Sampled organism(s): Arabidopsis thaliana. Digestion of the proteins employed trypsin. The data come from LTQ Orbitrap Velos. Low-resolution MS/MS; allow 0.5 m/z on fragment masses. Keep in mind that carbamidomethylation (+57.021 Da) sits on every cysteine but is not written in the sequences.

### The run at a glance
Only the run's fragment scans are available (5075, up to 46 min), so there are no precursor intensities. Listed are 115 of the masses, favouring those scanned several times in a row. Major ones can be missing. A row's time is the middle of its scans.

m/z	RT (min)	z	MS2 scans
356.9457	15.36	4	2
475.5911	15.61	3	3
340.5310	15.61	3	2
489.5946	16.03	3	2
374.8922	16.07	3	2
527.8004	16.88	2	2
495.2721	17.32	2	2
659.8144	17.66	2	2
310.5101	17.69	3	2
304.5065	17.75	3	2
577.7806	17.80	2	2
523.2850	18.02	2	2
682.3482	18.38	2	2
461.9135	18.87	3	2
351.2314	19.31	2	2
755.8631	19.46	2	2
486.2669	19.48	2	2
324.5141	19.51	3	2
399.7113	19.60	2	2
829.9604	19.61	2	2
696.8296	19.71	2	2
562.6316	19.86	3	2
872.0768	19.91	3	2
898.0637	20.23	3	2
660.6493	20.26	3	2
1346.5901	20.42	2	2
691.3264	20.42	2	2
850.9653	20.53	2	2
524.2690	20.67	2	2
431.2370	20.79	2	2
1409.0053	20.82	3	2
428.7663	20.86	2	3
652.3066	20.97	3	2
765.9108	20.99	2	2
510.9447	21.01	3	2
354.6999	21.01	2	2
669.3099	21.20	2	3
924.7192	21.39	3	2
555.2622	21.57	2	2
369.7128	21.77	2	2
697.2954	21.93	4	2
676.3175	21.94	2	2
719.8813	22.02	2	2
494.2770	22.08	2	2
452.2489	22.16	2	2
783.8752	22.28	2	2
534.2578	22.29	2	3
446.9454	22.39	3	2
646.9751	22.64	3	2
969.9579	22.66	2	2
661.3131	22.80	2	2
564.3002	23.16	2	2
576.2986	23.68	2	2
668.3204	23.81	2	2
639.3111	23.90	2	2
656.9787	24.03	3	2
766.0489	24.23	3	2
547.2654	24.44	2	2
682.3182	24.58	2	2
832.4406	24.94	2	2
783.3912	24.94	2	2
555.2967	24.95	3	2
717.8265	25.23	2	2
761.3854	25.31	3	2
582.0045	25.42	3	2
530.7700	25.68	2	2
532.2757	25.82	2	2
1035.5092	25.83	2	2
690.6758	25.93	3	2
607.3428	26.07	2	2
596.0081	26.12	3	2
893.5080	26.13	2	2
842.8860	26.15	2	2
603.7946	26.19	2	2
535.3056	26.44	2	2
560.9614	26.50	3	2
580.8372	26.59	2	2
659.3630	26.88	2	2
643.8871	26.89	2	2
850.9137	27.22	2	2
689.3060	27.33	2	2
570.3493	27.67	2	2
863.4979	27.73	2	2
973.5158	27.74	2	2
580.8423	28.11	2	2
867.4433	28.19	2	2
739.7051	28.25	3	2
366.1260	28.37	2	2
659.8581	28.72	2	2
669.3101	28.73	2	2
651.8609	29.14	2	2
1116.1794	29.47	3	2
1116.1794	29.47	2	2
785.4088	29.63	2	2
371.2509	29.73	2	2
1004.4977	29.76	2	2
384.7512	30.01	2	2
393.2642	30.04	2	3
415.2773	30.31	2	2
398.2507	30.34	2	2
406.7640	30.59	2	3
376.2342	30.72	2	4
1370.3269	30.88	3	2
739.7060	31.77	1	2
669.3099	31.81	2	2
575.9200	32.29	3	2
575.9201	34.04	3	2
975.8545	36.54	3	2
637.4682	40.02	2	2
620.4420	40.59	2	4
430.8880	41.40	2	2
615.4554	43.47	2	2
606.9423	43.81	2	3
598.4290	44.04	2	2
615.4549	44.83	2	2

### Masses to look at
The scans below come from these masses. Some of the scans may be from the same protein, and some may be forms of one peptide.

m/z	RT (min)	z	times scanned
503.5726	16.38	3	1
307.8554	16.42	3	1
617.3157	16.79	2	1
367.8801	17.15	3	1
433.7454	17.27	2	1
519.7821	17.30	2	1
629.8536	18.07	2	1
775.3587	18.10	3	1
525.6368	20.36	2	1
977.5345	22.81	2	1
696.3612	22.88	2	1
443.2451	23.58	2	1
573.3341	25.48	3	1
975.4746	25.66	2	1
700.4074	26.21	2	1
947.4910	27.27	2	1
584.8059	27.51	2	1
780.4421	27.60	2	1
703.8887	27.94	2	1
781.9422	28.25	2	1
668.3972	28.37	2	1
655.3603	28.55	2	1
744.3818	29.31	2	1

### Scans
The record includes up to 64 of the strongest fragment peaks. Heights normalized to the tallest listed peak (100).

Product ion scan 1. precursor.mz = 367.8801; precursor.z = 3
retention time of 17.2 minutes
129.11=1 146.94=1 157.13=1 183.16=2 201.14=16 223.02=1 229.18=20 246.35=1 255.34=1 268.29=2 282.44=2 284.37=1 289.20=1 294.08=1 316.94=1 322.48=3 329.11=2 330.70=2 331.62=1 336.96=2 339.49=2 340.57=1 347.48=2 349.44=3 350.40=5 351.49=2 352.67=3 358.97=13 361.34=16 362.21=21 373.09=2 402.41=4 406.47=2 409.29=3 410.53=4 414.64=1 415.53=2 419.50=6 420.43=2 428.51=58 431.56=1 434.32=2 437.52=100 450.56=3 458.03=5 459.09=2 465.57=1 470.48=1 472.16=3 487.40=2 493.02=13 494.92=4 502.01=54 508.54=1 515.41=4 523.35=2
Peak labels: -
Potential peptides: none found

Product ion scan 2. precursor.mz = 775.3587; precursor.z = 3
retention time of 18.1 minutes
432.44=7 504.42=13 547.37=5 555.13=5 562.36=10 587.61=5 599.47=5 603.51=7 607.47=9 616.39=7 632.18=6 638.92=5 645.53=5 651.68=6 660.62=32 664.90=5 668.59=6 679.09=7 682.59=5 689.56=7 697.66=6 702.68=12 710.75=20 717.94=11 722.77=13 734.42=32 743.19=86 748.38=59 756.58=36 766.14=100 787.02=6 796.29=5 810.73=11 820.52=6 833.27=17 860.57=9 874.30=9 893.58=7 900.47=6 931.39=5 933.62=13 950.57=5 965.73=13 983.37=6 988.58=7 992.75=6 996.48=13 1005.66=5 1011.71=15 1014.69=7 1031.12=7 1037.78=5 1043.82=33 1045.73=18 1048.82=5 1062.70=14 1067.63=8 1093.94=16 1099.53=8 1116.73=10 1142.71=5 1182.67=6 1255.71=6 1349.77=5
Peak labels:
ion	m/z
y14^2	748.38
y20^2	1043.82
y7	734.42
y8	833.27
y21^2	1093.94
y18^2	965.73
y9	996.48
y5	562.36
b6-18	607.47
y10	1067.63
b10	1014.69
y11	1182.67
b13^2	664.90
b11	1142.71
Potential peptides:
1) HTGVMVGM[Oxidation]GQKDAYVGDEAQSK - 60%
2) HTGVM[Oxidation]VGMGQKDAYVGDEAQSK - 35%
Localization is not certain.
From: Actin-7 (ACT7, P53492) (or a close relative)

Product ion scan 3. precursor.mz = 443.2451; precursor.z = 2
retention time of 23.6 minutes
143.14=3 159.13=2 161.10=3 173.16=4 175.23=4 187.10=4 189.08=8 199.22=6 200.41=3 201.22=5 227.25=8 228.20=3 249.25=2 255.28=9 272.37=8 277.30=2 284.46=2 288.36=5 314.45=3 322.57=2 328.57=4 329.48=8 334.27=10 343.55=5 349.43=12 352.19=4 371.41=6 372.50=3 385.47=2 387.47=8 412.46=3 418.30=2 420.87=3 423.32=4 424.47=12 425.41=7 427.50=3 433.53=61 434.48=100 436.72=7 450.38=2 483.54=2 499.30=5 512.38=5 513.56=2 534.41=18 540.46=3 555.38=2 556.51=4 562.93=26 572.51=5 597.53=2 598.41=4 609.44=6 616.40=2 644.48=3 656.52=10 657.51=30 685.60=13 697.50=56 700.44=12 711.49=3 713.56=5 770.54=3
Peak labels:
ion	m/z
precursor-18^2	434.48
y5	697.50
y4	534.41
y5^2	349.43
b3-18	334.27
b2	189.08
y3	387.47
b4	499.30
y2	288.36
b5	598.41
y1	175.23
b3	352.19
a2	161.10
b6	711.49
Potential peptides:
1) STYFVLR - 98%
From: Uncharacterized protein (AXX17_At5g16920, A0A178UJH9)

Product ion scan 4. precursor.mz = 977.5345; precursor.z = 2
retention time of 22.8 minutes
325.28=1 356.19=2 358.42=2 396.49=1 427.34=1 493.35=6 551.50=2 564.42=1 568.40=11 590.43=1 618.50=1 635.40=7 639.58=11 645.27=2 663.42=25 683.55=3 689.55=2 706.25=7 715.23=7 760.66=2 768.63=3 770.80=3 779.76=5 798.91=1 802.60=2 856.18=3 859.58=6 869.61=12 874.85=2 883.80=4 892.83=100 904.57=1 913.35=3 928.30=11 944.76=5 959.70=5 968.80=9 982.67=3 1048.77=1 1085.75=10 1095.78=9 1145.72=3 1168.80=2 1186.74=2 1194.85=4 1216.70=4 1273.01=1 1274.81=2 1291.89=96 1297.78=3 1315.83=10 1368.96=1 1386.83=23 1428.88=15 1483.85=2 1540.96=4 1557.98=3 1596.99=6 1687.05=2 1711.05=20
Peak labels:
ion	m/z
y16^2	892.83
y12	1291.89
b6	663.42
b13	1386.83
b16	1711.05
y13	1428.88
y8	869.61
y5	568.40
y6	639.58
y17^2	928.30
b12	1315.83
b10	1085.75
precursor-18^2	968.80
y10	1095.78
y13^2	715.23
a6	635.40
b15	1596.99
b8	859.58
y14^2	779.76
y11	1194.85
y14-17	1540.96
y14	1557.98
b16^2	856.18
y7	768.63
b12-18	1297.78
y9	982.67
y12-17	1274.81
b11	1186.74
b11-18	1168.80
y5-17	551.50
b14	1483.85
y3	358.42
Potential peptides:
1) VAPEEHPVLLTEAPLNPK - 99%
From: Actin-7 (ACT7, P53492) (or a close relative)

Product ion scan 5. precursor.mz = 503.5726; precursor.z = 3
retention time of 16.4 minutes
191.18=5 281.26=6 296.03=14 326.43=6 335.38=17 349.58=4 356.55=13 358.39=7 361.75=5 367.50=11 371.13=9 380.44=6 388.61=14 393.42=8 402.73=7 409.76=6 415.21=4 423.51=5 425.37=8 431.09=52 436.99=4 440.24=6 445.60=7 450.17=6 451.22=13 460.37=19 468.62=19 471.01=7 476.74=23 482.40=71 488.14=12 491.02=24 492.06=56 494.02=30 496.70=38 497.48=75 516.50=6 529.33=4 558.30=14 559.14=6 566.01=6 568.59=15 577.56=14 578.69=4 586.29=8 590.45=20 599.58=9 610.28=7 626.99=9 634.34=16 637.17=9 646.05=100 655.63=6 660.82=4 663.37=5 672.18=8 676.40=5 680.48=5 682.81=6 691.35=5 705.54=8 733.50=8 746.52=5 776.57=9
Peak labels:
ion	m/z
y11^2	646.05
y11^3	431.09
y5	590.45
b8^2	460.37
y10-18^2 or b5-18	568.59
y3	388.61
y5^2	296.03
y10^2	577.56
b3	356.55
b6^2	367.50
y7	776.57
y11-18^2	637.17
y6	705.54
b6	733.50
Potential peptides:
1) AFHETM[Oxidation]ADSDLKK - 99%
From: 26S proteasome non-ATPase regulatory subunit 2 homolog A (RPN1A, Q9SIV2)

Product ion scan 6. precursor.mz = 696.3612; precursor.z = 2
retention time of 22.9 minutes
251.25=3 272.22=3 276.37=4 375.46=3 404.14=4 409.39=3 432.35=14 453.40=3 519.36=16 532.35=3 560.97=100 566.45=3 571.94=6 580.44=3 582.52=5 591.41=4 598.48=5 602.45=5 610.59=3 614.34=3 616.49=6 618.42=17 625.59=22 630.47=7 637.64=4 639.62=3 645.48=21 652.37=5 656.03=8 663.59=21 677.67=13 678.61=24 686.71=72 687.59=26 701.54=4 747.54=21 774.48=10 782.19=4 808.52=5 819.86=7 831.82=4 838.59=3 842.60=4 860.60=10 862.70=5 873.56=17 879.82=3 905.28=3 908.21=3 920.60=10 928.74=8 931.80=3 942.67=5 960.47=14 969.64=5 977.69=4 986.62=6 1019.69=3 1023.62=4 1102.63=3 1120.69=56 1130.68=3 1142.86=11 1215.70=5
Peak labels:
ion	m/z
y10^2	560.97
y10	1120.69
y11^2	625.59
y7	747.54
b6	645.48
b8	873.56
y6	618.42
y5	519.36
y4	432.35
b9	960.47
b7	774.48
y8	860.60
b9-18	942.67
y2	276.37
y9	1023.62
y8-18	842.60
b5	532.35
b3	272.22
y10-18	1102.63
y3	375.46
Potential peptides:
1) AAEPYLEVSGVTR - 99%
From: T23E23.25 (At1g24095, Q9LR85)

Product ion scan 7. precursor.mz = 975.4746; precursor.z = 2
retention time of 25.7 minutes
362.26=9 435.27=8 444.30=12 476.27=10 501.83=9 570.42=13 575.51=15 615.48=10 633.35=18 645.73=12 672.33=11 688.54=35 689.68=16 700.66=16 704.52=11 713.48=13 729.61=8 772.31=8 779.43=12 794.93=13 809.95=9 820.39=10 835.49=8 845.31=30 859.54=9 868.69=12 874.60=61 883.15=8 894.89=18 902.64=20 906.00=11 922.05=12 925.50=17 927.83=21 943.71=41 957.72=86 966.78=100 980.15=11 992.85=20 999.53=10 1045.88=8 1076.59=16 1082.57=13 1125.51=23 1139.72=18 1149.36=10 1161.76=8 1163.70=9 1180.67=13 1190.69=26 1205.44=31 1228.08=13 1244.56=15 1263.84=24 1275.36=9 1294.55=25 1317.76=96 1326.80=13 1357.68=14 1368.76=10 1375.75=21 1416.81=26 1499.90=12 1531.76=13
Peak labels:
ion	m/z
precursor-18^2	966.78
y14	1317.76
y9	874.60
y7	688.54
y15	1416.81
b14	1375.75
b6	633.35
b11	1076.59
y7+i	689.68
y6	575.51
b13-18	1244.56
b14-18	1357.68
b6-18	615.48
y5	476.27
y4	362.26
b4	435.27
b8-18	729.61
Potential peptides:
1) TFADVVGGDDVGEIVNGGTK - 90%
From: Uncharacterized protein At5g16550 (MQK4.29, Q94EY7)

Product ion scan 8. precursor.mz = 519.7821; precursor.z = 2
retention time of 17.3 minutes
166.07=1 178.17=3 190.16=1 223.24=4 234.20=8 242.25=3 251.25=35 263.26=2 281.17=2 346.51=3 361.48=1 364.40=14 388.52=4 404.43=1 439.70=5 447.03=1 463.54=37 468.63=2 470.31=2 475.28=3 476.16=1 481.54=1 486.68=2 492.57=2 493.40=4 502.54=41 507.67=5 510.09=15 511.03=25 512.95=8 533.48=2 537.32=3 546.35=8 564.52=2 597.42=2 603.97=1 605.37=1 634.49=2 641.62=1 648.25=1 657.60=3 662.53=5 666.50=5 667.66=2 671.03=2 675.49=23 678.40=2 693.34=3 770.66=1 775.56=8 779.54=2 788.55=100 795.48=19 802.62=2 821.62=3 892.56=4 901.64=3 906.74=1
Peak labels:
ion	m/z
y7	788.55
y8^2	463.54
b2	251.25
precursor-18^2	511.03
y6 or b6-18	675.49
b3	364.40
b2-17	234.20
b4	493.40
b8	892.56
a2	223.24
b6	693.34
b7	821.62
Potential peptides:
1) LHLEAEQAK - 99%
From: Regulatory protein RecX (At3g13226, Q0WTL2)

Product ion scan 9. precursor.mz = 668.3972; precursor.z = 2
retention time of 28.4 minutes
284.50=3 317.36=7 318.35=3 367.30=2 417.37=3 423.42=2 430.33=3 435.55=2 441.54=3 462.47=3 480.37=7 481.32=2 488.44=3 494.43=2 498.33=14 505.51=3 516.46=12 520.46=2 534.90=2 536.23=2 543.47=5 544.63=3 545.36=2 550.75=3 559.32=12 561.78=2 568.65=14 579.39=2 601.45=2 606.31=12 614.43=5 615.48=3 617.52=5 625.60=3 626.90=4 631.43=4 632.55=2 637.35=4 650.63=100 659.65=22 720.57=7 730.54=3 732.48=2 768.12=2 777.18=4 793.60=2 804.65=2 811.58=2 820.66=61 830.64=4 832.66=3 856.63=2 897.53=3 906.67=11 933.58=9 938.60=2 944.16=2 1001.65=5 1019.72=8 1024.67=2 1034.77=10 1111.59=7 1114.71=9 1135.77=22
Peak labels:
ion	m/z
y7	820.66
precursor-18^2	659.65
y10	1135.77
b5-18	498.33
y10^2	568.65
b5	516.46
b8	906.67
y9	1034.77
b10-18	1114.71
y8	933.58
b9	1019.72
y3	317.36
b9-18	1001.65
y5	543.47
y4	430.33
a5	488.44
b7	793.60
Potential peptides:
1) VTTTIYNILLGK - 99%
From: Oxysterol-binding protein-related protein 2B (ORP2B, Q9SU36)

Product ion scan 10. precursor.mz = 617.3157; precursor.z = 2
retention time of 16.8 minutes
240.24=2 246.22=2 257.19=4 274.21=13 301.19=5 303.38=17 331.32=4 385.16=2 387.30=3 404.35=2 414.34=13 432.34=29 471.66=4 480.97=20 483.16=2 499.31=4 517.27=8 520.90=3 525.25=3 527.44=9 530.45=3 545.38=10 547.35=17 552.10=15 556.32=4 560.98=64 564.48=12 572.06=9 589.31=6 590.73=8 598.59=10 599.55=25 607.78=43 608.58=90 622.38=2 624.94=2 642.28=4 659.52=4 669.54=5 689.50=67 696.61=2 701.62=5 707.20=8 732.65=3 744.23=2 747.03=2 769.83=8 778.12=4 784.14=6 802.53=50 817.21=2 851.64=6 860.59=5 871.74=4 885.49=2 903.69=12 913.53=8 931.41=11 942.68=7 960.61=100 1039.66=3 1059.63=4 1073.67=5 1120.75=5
Peak labels:
ion	m/z
y9	960.61
precursor-18^2	608.58
y6	689.50
y10^2	560.98
y7	802.53
y3 or b4	432.34
y9^2	480.97
y4	547.35
y2	303.38
y10-18^2	552.10
y3-18 or b4-18	414.34
b2	274.21
y8	903.69
b9	931.41
b5	545.38
b5-18	527.44
b9-18	913.53
y9-18	942.68
y10	1120.75
b10	1059.63
b3	331.32
y8-18	885.49
a2	246.22
a4	404.35
Potential peptides:
1) ICGTIAADEKR - 99%
From: Stearoyl-[acyl-carrier-protein] 9-desaturase 6, chloroplastic (S-ACP-DES6, Q84VY3) (or a close relative)

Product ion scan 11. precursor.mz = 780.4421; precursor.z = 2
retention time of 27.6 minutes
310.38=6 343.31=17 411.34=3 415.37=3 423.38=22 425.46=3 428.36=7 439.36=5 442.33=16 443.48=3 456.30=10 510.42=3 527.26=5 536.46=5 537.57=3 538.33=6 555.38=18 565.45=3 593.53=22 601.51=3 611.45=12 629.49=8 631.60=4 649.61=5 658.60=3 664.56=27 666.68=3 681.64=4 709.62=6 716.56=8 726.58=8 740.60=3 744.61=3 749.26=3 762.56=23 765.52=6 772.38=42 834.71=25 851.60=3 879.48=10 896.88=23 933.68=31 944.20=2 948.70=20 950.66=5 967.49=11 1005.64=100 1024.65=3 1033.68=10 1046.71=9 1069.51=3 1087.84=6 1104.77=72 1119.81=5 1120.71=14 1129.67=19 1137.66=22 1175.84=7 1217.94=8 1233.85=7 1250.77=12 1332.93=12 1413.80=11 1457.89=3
Peak labels:
ion	m/z
y10	1005.64
y11	1104.77
precursor-17^2	772.38
y6	664.56
y8	834.71
b12	1137.66
y3	423.38
y5	593.53
y9	948.70
b5	555.38
b3	343.31
b12-17	1120.71
y13	1332.93
b13	1250.77
b14	1413.80
b10	967.49
b4	456.30
b9-17	879.48
y12	1217.94
b7	726.58
a4	428.36
b13-17	1233.85
b8-18	765.52
y2	310.38
b7-17	709.62
b5-17	538.33
y11-17	1087.84
b12-18	1119.81
b4-17	439.36
b10-17	950.66
y4	536.46
b11	1024.65
Potential peptides:
1) INDIVGNGIAGILYK - 99%
From: Oxysterol-binding protein-related protein 1C (ORP1C, Q8L751)

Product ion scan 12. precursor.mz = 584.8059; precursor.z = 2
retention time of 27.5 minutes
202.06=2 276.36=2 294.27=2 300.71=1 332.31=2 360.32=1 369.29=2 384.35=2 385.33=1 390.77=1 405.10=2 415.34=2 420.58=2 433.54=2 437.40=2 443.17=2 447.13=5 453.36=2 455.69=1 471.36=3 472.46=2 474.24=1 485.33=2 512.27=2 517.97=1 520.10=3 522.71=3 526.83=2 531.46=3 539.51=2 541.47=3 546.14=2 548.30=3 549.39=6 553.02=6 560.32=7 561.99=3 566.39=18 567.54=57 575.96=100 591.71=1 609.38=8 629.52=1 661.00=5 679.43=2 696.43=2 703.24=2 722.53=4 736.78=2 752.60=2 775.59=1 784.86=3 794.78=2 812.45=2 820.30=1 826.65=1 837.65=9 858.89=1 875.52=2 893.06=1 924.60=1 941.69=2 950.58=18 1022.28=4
Peak labels:
ion	m/z
precursor-18^2	575.96
y8	950.58
y7	837.65
y5	609.38
b5	560.32
y9^2	549.39
b4	447.13
y6	722.53
b8	875.52
y4	512.27
y2	294.27
b3	332.31
y2-18	276.36
Potential peptides:
1) AM[Oxidation]LDIPFAFK - 99%
From: Formin-like protein 1 (FH1, Q9SE97)

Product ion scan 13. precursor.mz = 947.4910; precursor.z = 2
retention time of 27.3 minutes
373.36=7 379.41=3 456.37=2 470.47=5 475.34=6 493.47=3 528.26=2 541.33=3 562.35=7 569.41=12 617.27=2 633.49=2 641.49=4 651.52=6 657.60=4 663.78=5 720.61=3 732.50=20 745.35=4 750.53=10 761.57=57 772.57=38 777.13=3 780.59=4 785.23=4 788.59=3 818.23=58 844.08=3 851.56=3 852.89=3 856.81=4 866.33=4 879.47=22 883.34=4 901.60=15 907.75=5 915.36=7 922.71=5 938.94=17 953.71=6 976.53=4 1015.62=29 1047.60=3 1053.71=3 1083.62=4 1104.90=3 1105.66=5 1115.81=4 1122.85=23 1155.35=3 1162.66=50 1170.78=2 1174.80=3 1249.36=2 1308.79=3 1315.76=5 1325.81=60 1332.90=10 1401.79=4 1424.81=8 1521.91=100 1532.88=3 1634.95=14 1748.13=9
Peak labels:
ion	m/z
y13	1521.91
y11	1325.81
y14^2	818.23
y13^2	761.57
y10	1162.66
y7	772.57
y9	1015.62
b7	879.47
b6	732.50
y8	901.60
y14	1634.95
b5	569.41
b11	1332.90
b15	1748.13
y12	1424.81
b3	373.36
y5	562.35
y4	475.34
b11-17	1315.76
b4	470.47
b9-17	1105.66
b8-17	976.53
b12-18	1401.79
a5	541.33
y11-17	1308.79
a7	851.56
Potential peptides:
1) VCLPVYFNEPLSSLQK - 80%
2) VCLPVYFNEPISSLQK - 20%
The sequence fits with Ile and with Leu.
From: Oxysterol-binding protein-related protein 1C (ORP1C, Q8L751) (or a close relative)

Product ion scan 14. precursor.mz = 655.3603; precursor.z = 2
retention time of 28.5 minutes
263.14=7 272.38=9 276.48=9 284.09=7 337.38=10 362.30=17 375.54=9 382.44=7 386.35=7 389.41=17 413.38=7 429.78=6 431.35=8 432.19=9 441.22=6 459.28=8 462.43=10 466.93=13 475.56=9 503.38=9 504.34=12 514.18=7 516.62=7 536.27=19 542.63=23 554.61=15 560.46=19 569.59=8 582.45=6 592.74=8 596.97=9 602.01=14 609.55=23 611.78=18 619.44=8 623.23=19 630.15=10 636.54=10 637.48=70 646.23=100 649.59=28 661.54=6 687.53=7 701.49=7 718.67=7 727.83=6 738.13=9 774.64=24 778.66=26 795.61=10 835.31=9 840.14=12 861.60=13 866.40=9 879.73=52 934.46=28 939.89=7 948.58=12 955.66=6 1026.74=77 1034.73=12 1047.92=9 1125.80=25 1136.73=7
Peak labels:
ion	m/z
precursor-18^2	646.23
y8	1026.74
y7	879.73
y5	649.59
y6	778.66
y9	1125.80
b7	774.64
y3	389.41
b9	1034.73
y2	276.48
b4	431.35
y8^2	514.18
b4-18	413.38
b6	661.54
Potential peptides:
1) SPVFTELFLTR - 99%
From: F-box protein At3g57590 (At3g57590, Q9SVX4)

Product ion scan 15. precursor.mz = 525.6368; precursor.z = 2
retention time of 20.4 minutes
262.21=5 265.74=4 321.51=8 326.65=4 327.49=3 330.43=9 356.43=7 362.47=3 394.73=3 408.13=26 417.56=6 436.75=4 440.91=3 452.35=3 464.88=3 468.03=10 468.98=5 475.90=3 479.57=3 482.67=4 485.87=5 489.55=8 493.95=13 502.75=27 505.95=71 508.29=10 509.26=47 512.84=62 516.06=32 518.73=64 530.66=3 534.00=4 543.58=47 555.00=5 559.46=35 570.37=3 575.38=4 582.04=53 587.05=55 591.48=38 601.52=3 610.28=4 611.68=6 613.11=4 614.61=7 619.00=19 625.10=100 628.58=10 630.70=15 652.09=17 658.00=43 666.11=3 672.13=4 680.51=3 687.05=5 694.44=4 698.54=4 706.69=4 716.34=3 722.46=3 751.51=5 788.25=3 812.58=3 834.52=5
Peak labels: -
Potential peptides: unassigned

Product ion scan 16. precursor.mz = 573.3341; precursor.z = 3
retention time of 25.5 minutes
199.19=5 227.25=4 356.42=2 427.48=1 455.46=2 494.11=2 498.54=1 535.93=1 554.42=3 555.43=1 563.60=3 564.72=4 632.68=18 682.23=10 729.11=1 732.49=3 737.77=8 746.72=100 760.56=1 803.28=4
Peak labels: -
Potential peptides: no confident match

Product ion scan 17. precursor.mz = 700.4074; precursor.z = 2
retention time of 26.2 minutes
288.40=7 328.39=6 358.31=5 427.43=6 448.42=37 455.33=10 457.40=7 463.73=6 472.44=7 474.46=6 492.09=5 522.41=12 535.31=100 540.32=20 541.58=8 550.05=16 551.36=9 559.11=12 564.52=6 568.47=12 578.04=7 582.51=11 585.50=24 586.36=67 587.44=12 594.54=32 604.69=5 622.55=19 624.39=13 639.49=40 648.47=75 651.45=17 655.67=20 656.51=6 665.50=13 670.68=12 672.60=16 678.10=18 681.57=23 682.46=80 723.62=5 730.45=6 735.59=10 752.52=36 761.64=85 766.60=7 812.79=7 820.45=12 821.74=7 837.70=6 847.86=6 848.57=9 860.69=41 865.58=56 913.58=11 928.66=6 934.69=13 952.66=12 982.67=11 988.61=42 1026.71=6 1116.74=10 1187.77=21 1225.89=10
Peak labels:
ion	m/z
y4	535.31
y6	761.64
y5	648.47
b8	865.58
y8	988.61
y7	860.69
b6	639.49
y3	448.42
b7	752.52
y10^2	594.54
y10	1187.77
b5	540.32
b6-17	622.55
y9-18^2	550.05
b9-18	934.69
b5-18	522.41
y9^2	559.11
b9	952.66
b7-17	735.59
b11	1225.89
y9	1116.74
b8-17	848.57
y2	288.40
a8	837.70
Potential peptides:
1) VLAQQVILSCLR - 99%
From: Exosome complex exonuclease (At5g25500, Q5XV34)

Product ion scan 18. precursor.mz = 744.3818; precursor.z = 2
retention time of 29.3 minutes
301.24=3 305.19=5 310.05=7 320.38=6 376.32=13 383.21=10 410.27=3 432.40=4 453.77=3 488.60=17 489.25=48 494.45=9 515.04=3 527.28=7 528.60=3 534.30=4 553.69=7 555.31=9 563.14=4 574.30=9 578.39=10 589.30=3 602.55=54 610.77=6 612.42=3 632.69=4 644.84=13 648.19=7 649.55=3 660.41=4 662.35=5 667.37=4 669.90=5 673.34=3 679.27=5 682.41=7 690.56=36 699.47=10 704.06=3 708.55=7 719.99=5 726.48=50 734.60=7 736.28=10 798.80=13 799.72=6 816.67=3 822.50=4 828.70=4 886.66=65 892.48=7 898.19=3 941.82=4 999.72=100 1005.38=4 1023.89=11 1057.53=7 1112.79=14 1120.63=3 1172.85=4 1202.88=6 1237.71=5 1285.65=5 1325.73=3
Peak labels:
ion	m/z
y9	999.72
y8	886.66
b5	602.55
b4	489.25
y6	690.56
y10	1112.79
b3	376.32
b6	699.47
y4	494.45
b2	305.19
Potential peptides:
1) [Acetyl]-M[Oxidation]DAILPVPVDGFR - 99%
From: Scarecrow-like protein 30 (SCL30, Q9SNB8)

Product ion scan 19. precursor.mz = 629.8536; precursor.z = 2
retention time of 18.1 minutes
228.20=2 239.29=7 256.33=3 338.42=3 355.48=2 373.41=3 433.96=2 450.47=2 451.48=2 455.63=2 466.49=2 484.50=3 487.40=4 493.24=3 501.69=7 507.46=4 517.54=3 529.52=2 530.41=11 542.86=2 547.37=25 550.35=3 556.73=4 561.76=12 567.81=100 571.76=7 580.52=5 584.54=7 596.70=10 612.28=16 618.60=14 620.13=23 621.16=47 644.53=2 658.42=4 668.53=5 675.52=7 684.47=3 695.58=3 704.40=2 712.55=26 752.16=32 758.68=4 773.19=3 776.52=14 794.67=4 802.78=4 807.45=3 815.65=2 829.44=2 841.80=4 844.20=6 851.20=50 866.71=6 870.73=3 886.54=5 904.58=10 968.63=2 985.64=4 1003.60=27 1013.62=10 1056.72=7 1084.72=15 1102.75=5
Peak labels:
ion	m/z
precursor-18^2	621.16
y9	1003.60
b6	712.55
y5	547.37
b10	1084.72
y7	776.52
y5-17	530.41
b9	1013.62
y8	904.58
a10	1056.72
y6	675.52
b5	584.54
b2-17	239.29
b8	866.71
y8-18	886.54
y10^2	580.52
y6-17	658.42
b6-17	695.58
b2	256.33
Potential peptides:
1) VRVQTQPGFAR - 99%
From: Mitochondrial phosphate carrier protein 3, mitochondrial (MPT3, Q9FMU6) (or a close relative)

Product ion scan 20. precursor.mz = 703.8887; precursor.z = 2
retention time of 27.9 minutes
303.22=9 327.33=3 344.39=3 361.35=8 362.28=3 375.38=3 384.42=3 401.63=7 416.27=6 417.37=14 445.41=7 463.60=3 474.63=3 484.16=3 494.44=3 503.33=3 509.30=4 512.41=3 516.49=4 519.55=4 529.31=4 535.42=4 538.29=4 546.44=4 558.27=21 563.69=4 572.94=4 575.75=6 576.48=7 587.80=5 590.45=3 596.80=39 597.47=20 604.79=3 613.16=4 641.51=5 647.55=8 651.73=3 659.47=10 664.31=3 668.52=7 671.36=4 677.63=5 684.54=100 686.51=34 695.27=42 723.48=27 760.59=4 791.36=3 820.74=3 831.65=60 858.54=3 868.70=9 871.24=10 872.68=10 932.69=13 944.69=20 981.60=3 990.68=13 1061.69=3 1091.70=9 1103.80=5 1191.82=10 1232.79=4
Peak labels:
ion	m/z
y6	684.54
y7	831.65
precursor-18^2	695.27
y10^2	596.80
b6	723.48
b5-18	558.27
y8	944.69
y3	417.37
b9	990.68
y9	1091.70
b5	576.48
b4-18	445.41
b10	1103.80
y4	516.49
b11	1232.79
y9^2	546.44
Potential peptides:
1) TITM[Oxidation]LFPAVLER - 99%
From: Retinoblastoma-related protein 1 (RBR1, Q9LKZ3)

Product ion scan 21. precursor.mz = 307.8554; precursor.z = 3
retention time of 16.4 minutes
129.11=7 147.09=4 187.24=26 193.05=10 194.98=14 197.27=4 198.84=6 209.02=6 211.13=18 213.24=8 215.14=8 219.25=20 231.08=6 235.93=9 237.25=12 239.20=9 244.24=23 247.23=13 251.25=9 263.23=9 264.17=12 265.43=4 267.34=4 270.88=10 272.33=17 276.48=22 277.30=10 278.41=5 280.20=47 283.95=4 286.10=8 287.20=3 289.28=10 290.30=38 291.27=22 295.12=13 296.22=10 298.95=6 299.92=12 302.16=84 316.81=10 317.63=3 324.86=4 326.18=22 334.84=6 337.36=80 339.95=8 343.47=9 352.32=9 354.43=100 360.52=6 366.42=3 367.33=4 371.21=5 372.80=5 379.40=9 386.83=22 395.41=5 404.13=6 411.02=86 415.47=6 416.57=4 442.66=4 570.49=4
Peak labels:
ion	m/z
y6^2	354.43
y7^2	411.02
precursor-18^3	302.16
b5^2	290.30
a2	187.24
y2	244.24
y3-17	326.18
b3	352.32
b2	215.14
y5	570.49
y1	147.09
Potential peptides:
1) TIHQVVPK - 99%
From: a variant or close relative of Uncharacterized protein (AXX17_At5g16920, A0A178UJH9)

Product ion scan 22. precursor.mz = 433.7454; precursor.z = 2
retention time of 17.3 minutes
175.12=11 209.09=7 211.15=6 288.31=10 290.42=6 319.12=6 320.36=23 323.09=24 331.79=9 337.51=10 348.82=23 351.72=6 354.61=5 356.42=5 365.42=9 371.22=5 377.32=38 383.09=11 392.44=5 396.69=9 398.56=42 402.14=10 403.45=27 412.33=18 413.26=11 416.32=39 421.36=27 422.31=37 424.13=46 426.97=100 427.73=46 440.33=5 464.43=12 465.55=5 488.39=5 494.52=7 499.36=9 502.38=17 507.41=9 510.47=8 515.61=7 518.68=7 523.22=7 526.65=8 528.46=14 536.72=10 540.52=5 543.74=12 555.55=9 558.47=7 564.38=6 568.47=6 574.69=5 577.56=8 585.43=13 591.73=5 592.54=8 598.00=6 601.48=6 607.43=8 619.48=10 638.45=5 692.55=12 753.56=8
Peak labels:
ion	m/z
y7^2	377.32
y3	403.45
y6^2	348.82
y5^2	320.36
y4	502.38
b5	464.43
b7	692.55
y1	175.12
b4	365.42
b6	577.56
y7	753.56
y2	290.42
b5+i	465.55
Potential peptides:
1) IGGHVLDR - 99%
From: Conserved oligomeric Golgi complex subunit 1 (COG1, Q9FFF3)

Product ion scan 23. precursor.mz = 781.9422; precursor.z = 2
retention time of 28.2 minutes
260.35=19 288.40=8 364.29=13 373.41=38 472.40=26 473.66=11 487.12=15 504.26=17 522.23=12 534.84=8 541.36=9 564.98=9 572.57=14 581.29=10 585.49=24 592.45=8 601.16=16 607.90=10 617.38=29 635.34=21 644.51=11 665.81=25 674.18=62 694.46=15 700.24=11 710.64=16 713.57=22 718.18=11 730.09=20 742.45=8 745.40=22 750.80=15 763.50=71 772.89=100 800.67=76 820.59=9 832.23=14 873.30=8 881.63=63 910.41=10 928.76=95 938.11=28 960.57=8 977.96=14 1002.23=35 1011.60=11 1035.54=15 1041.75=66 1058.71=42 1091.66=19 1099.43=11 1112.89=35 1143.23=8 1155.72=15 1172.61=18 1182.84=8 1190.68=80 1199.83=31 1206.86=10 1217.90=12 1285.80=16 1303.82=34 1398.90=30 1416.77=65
Peak labels:
ion	m/z
precursor-18^2	772.89
y8	928.76
b11	1190.68
y7	800.67
b7	763.50
y9	1041.75
b13	1416.77
y12^2	674.18
y3	373.41
y10	1112.89
b12	1303.82
y11	1199.83
b13-18	1398.90
b6-18	617.38
y4	472.40
y5	585.49
b7-18	745.40
y6	713.57
b6	635.34
y2	260.35
b10	1091.66
b11-18	1172.61
b5-18	504.26
b12-18	1285.80
b3	364.29
b5	522.23
b9-18	960.57
Potential peptides:
1) SEFSALQSQLVLLK - 99%
From: Oxysterol-binding protein-related protein 1C (ORP1C, Q8L751)

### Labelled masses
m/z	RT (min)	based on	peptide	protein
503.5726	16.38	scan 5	AFHETM[Oxidation]ADSDLKK	RPN1A
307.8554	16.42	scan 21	TIHQVVPK	a variant or close relative of Uncharacterized protein (A0A178UJH9)
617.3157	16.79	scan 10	ICGTIAADEKR	S-ACP-DES6 (or a close relative)
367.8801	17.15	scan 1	not assigned	-
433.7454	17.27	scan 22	IGGHVLDR	COG1
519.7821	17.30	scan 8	LHLEAEQAK	Regulatory protein RecX (Q0WTL2)
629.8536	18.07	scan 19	VRVQTQPGFAR	MPT3 (or a close relative)
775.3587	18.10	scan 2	HTGVMVGM[Oxidation]GQKDAYVGDEAQSK (site uncertain)	ACT7 (or a close relative)
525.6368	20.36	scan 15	not assigned	-
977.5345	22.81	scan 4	VAPEEHPVLLTEAPLNPK	ACT7 (or a close relative)
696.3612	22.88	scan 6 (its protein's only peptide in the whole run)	AAEPYLEVSGVTR	T23E23.25 (Q9LR85) (rests on one peptide)
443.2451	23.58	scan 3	STYFVLR	Uncharacterized protein (A0A178UJH9)
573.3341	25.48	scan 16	not assigned	-
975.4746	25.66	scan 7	TFADVVGGDDVGEIVNGGTK	MQK4.29
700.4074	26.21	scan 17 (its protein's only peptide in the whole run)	VLAQQVILSCLR	Exosome complex exonuclease (Q5XV34) (rests on one peptide)
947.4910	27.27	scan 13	VCLPVYFNEPLSSLQK (I or L uncertain)	ORP1C (or a close relative)
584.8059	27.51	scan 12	AM[Oxidation]LDIPFAFK	FH1
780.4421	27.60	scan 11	INDIVGNGIAGILYK	ORP1C
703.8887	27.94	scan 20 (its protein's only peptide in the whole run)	TITM[Oxidation]LFPAVLER	RBR1 (rests on one peptide)
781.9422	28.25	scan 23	SEFSALQSQLVLLK	ORP1C
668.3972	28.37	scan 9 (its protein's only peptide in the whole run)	VTTTIYNILLGK	ORP2B (rests on one peptide)
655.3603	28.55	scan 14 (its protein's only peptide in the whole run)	SPVFTELFLTR	At3g57590 (rests on one peptide)
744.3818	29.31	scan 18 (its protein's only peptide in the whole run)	[Acetyl]-M[Oxidation]DAILPVPVDGFR	SCL30 (rests on one peptide)

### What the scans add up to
- Scans 2 and 4: 2 peptides of Actin-7 (ACT7, P53492). These scans cover residues 42-63 and 98-115 of its 377 residues. Each could also come from a close relative.
- Scans 3 and 21: 2 peptides of Uncharacterized protein (AXX17_At5g16920, A0A178UJH9) or of its close relatives.
- Scans 11, 13 and 23: 3 peptides of Oxysterol-binding protein-related protein 1C (ORP1C, Q8L751). These scans cover residues 98-112, 282-295 and 453-468 of its 814 residues. 1 of the peptides could also come from a close relative.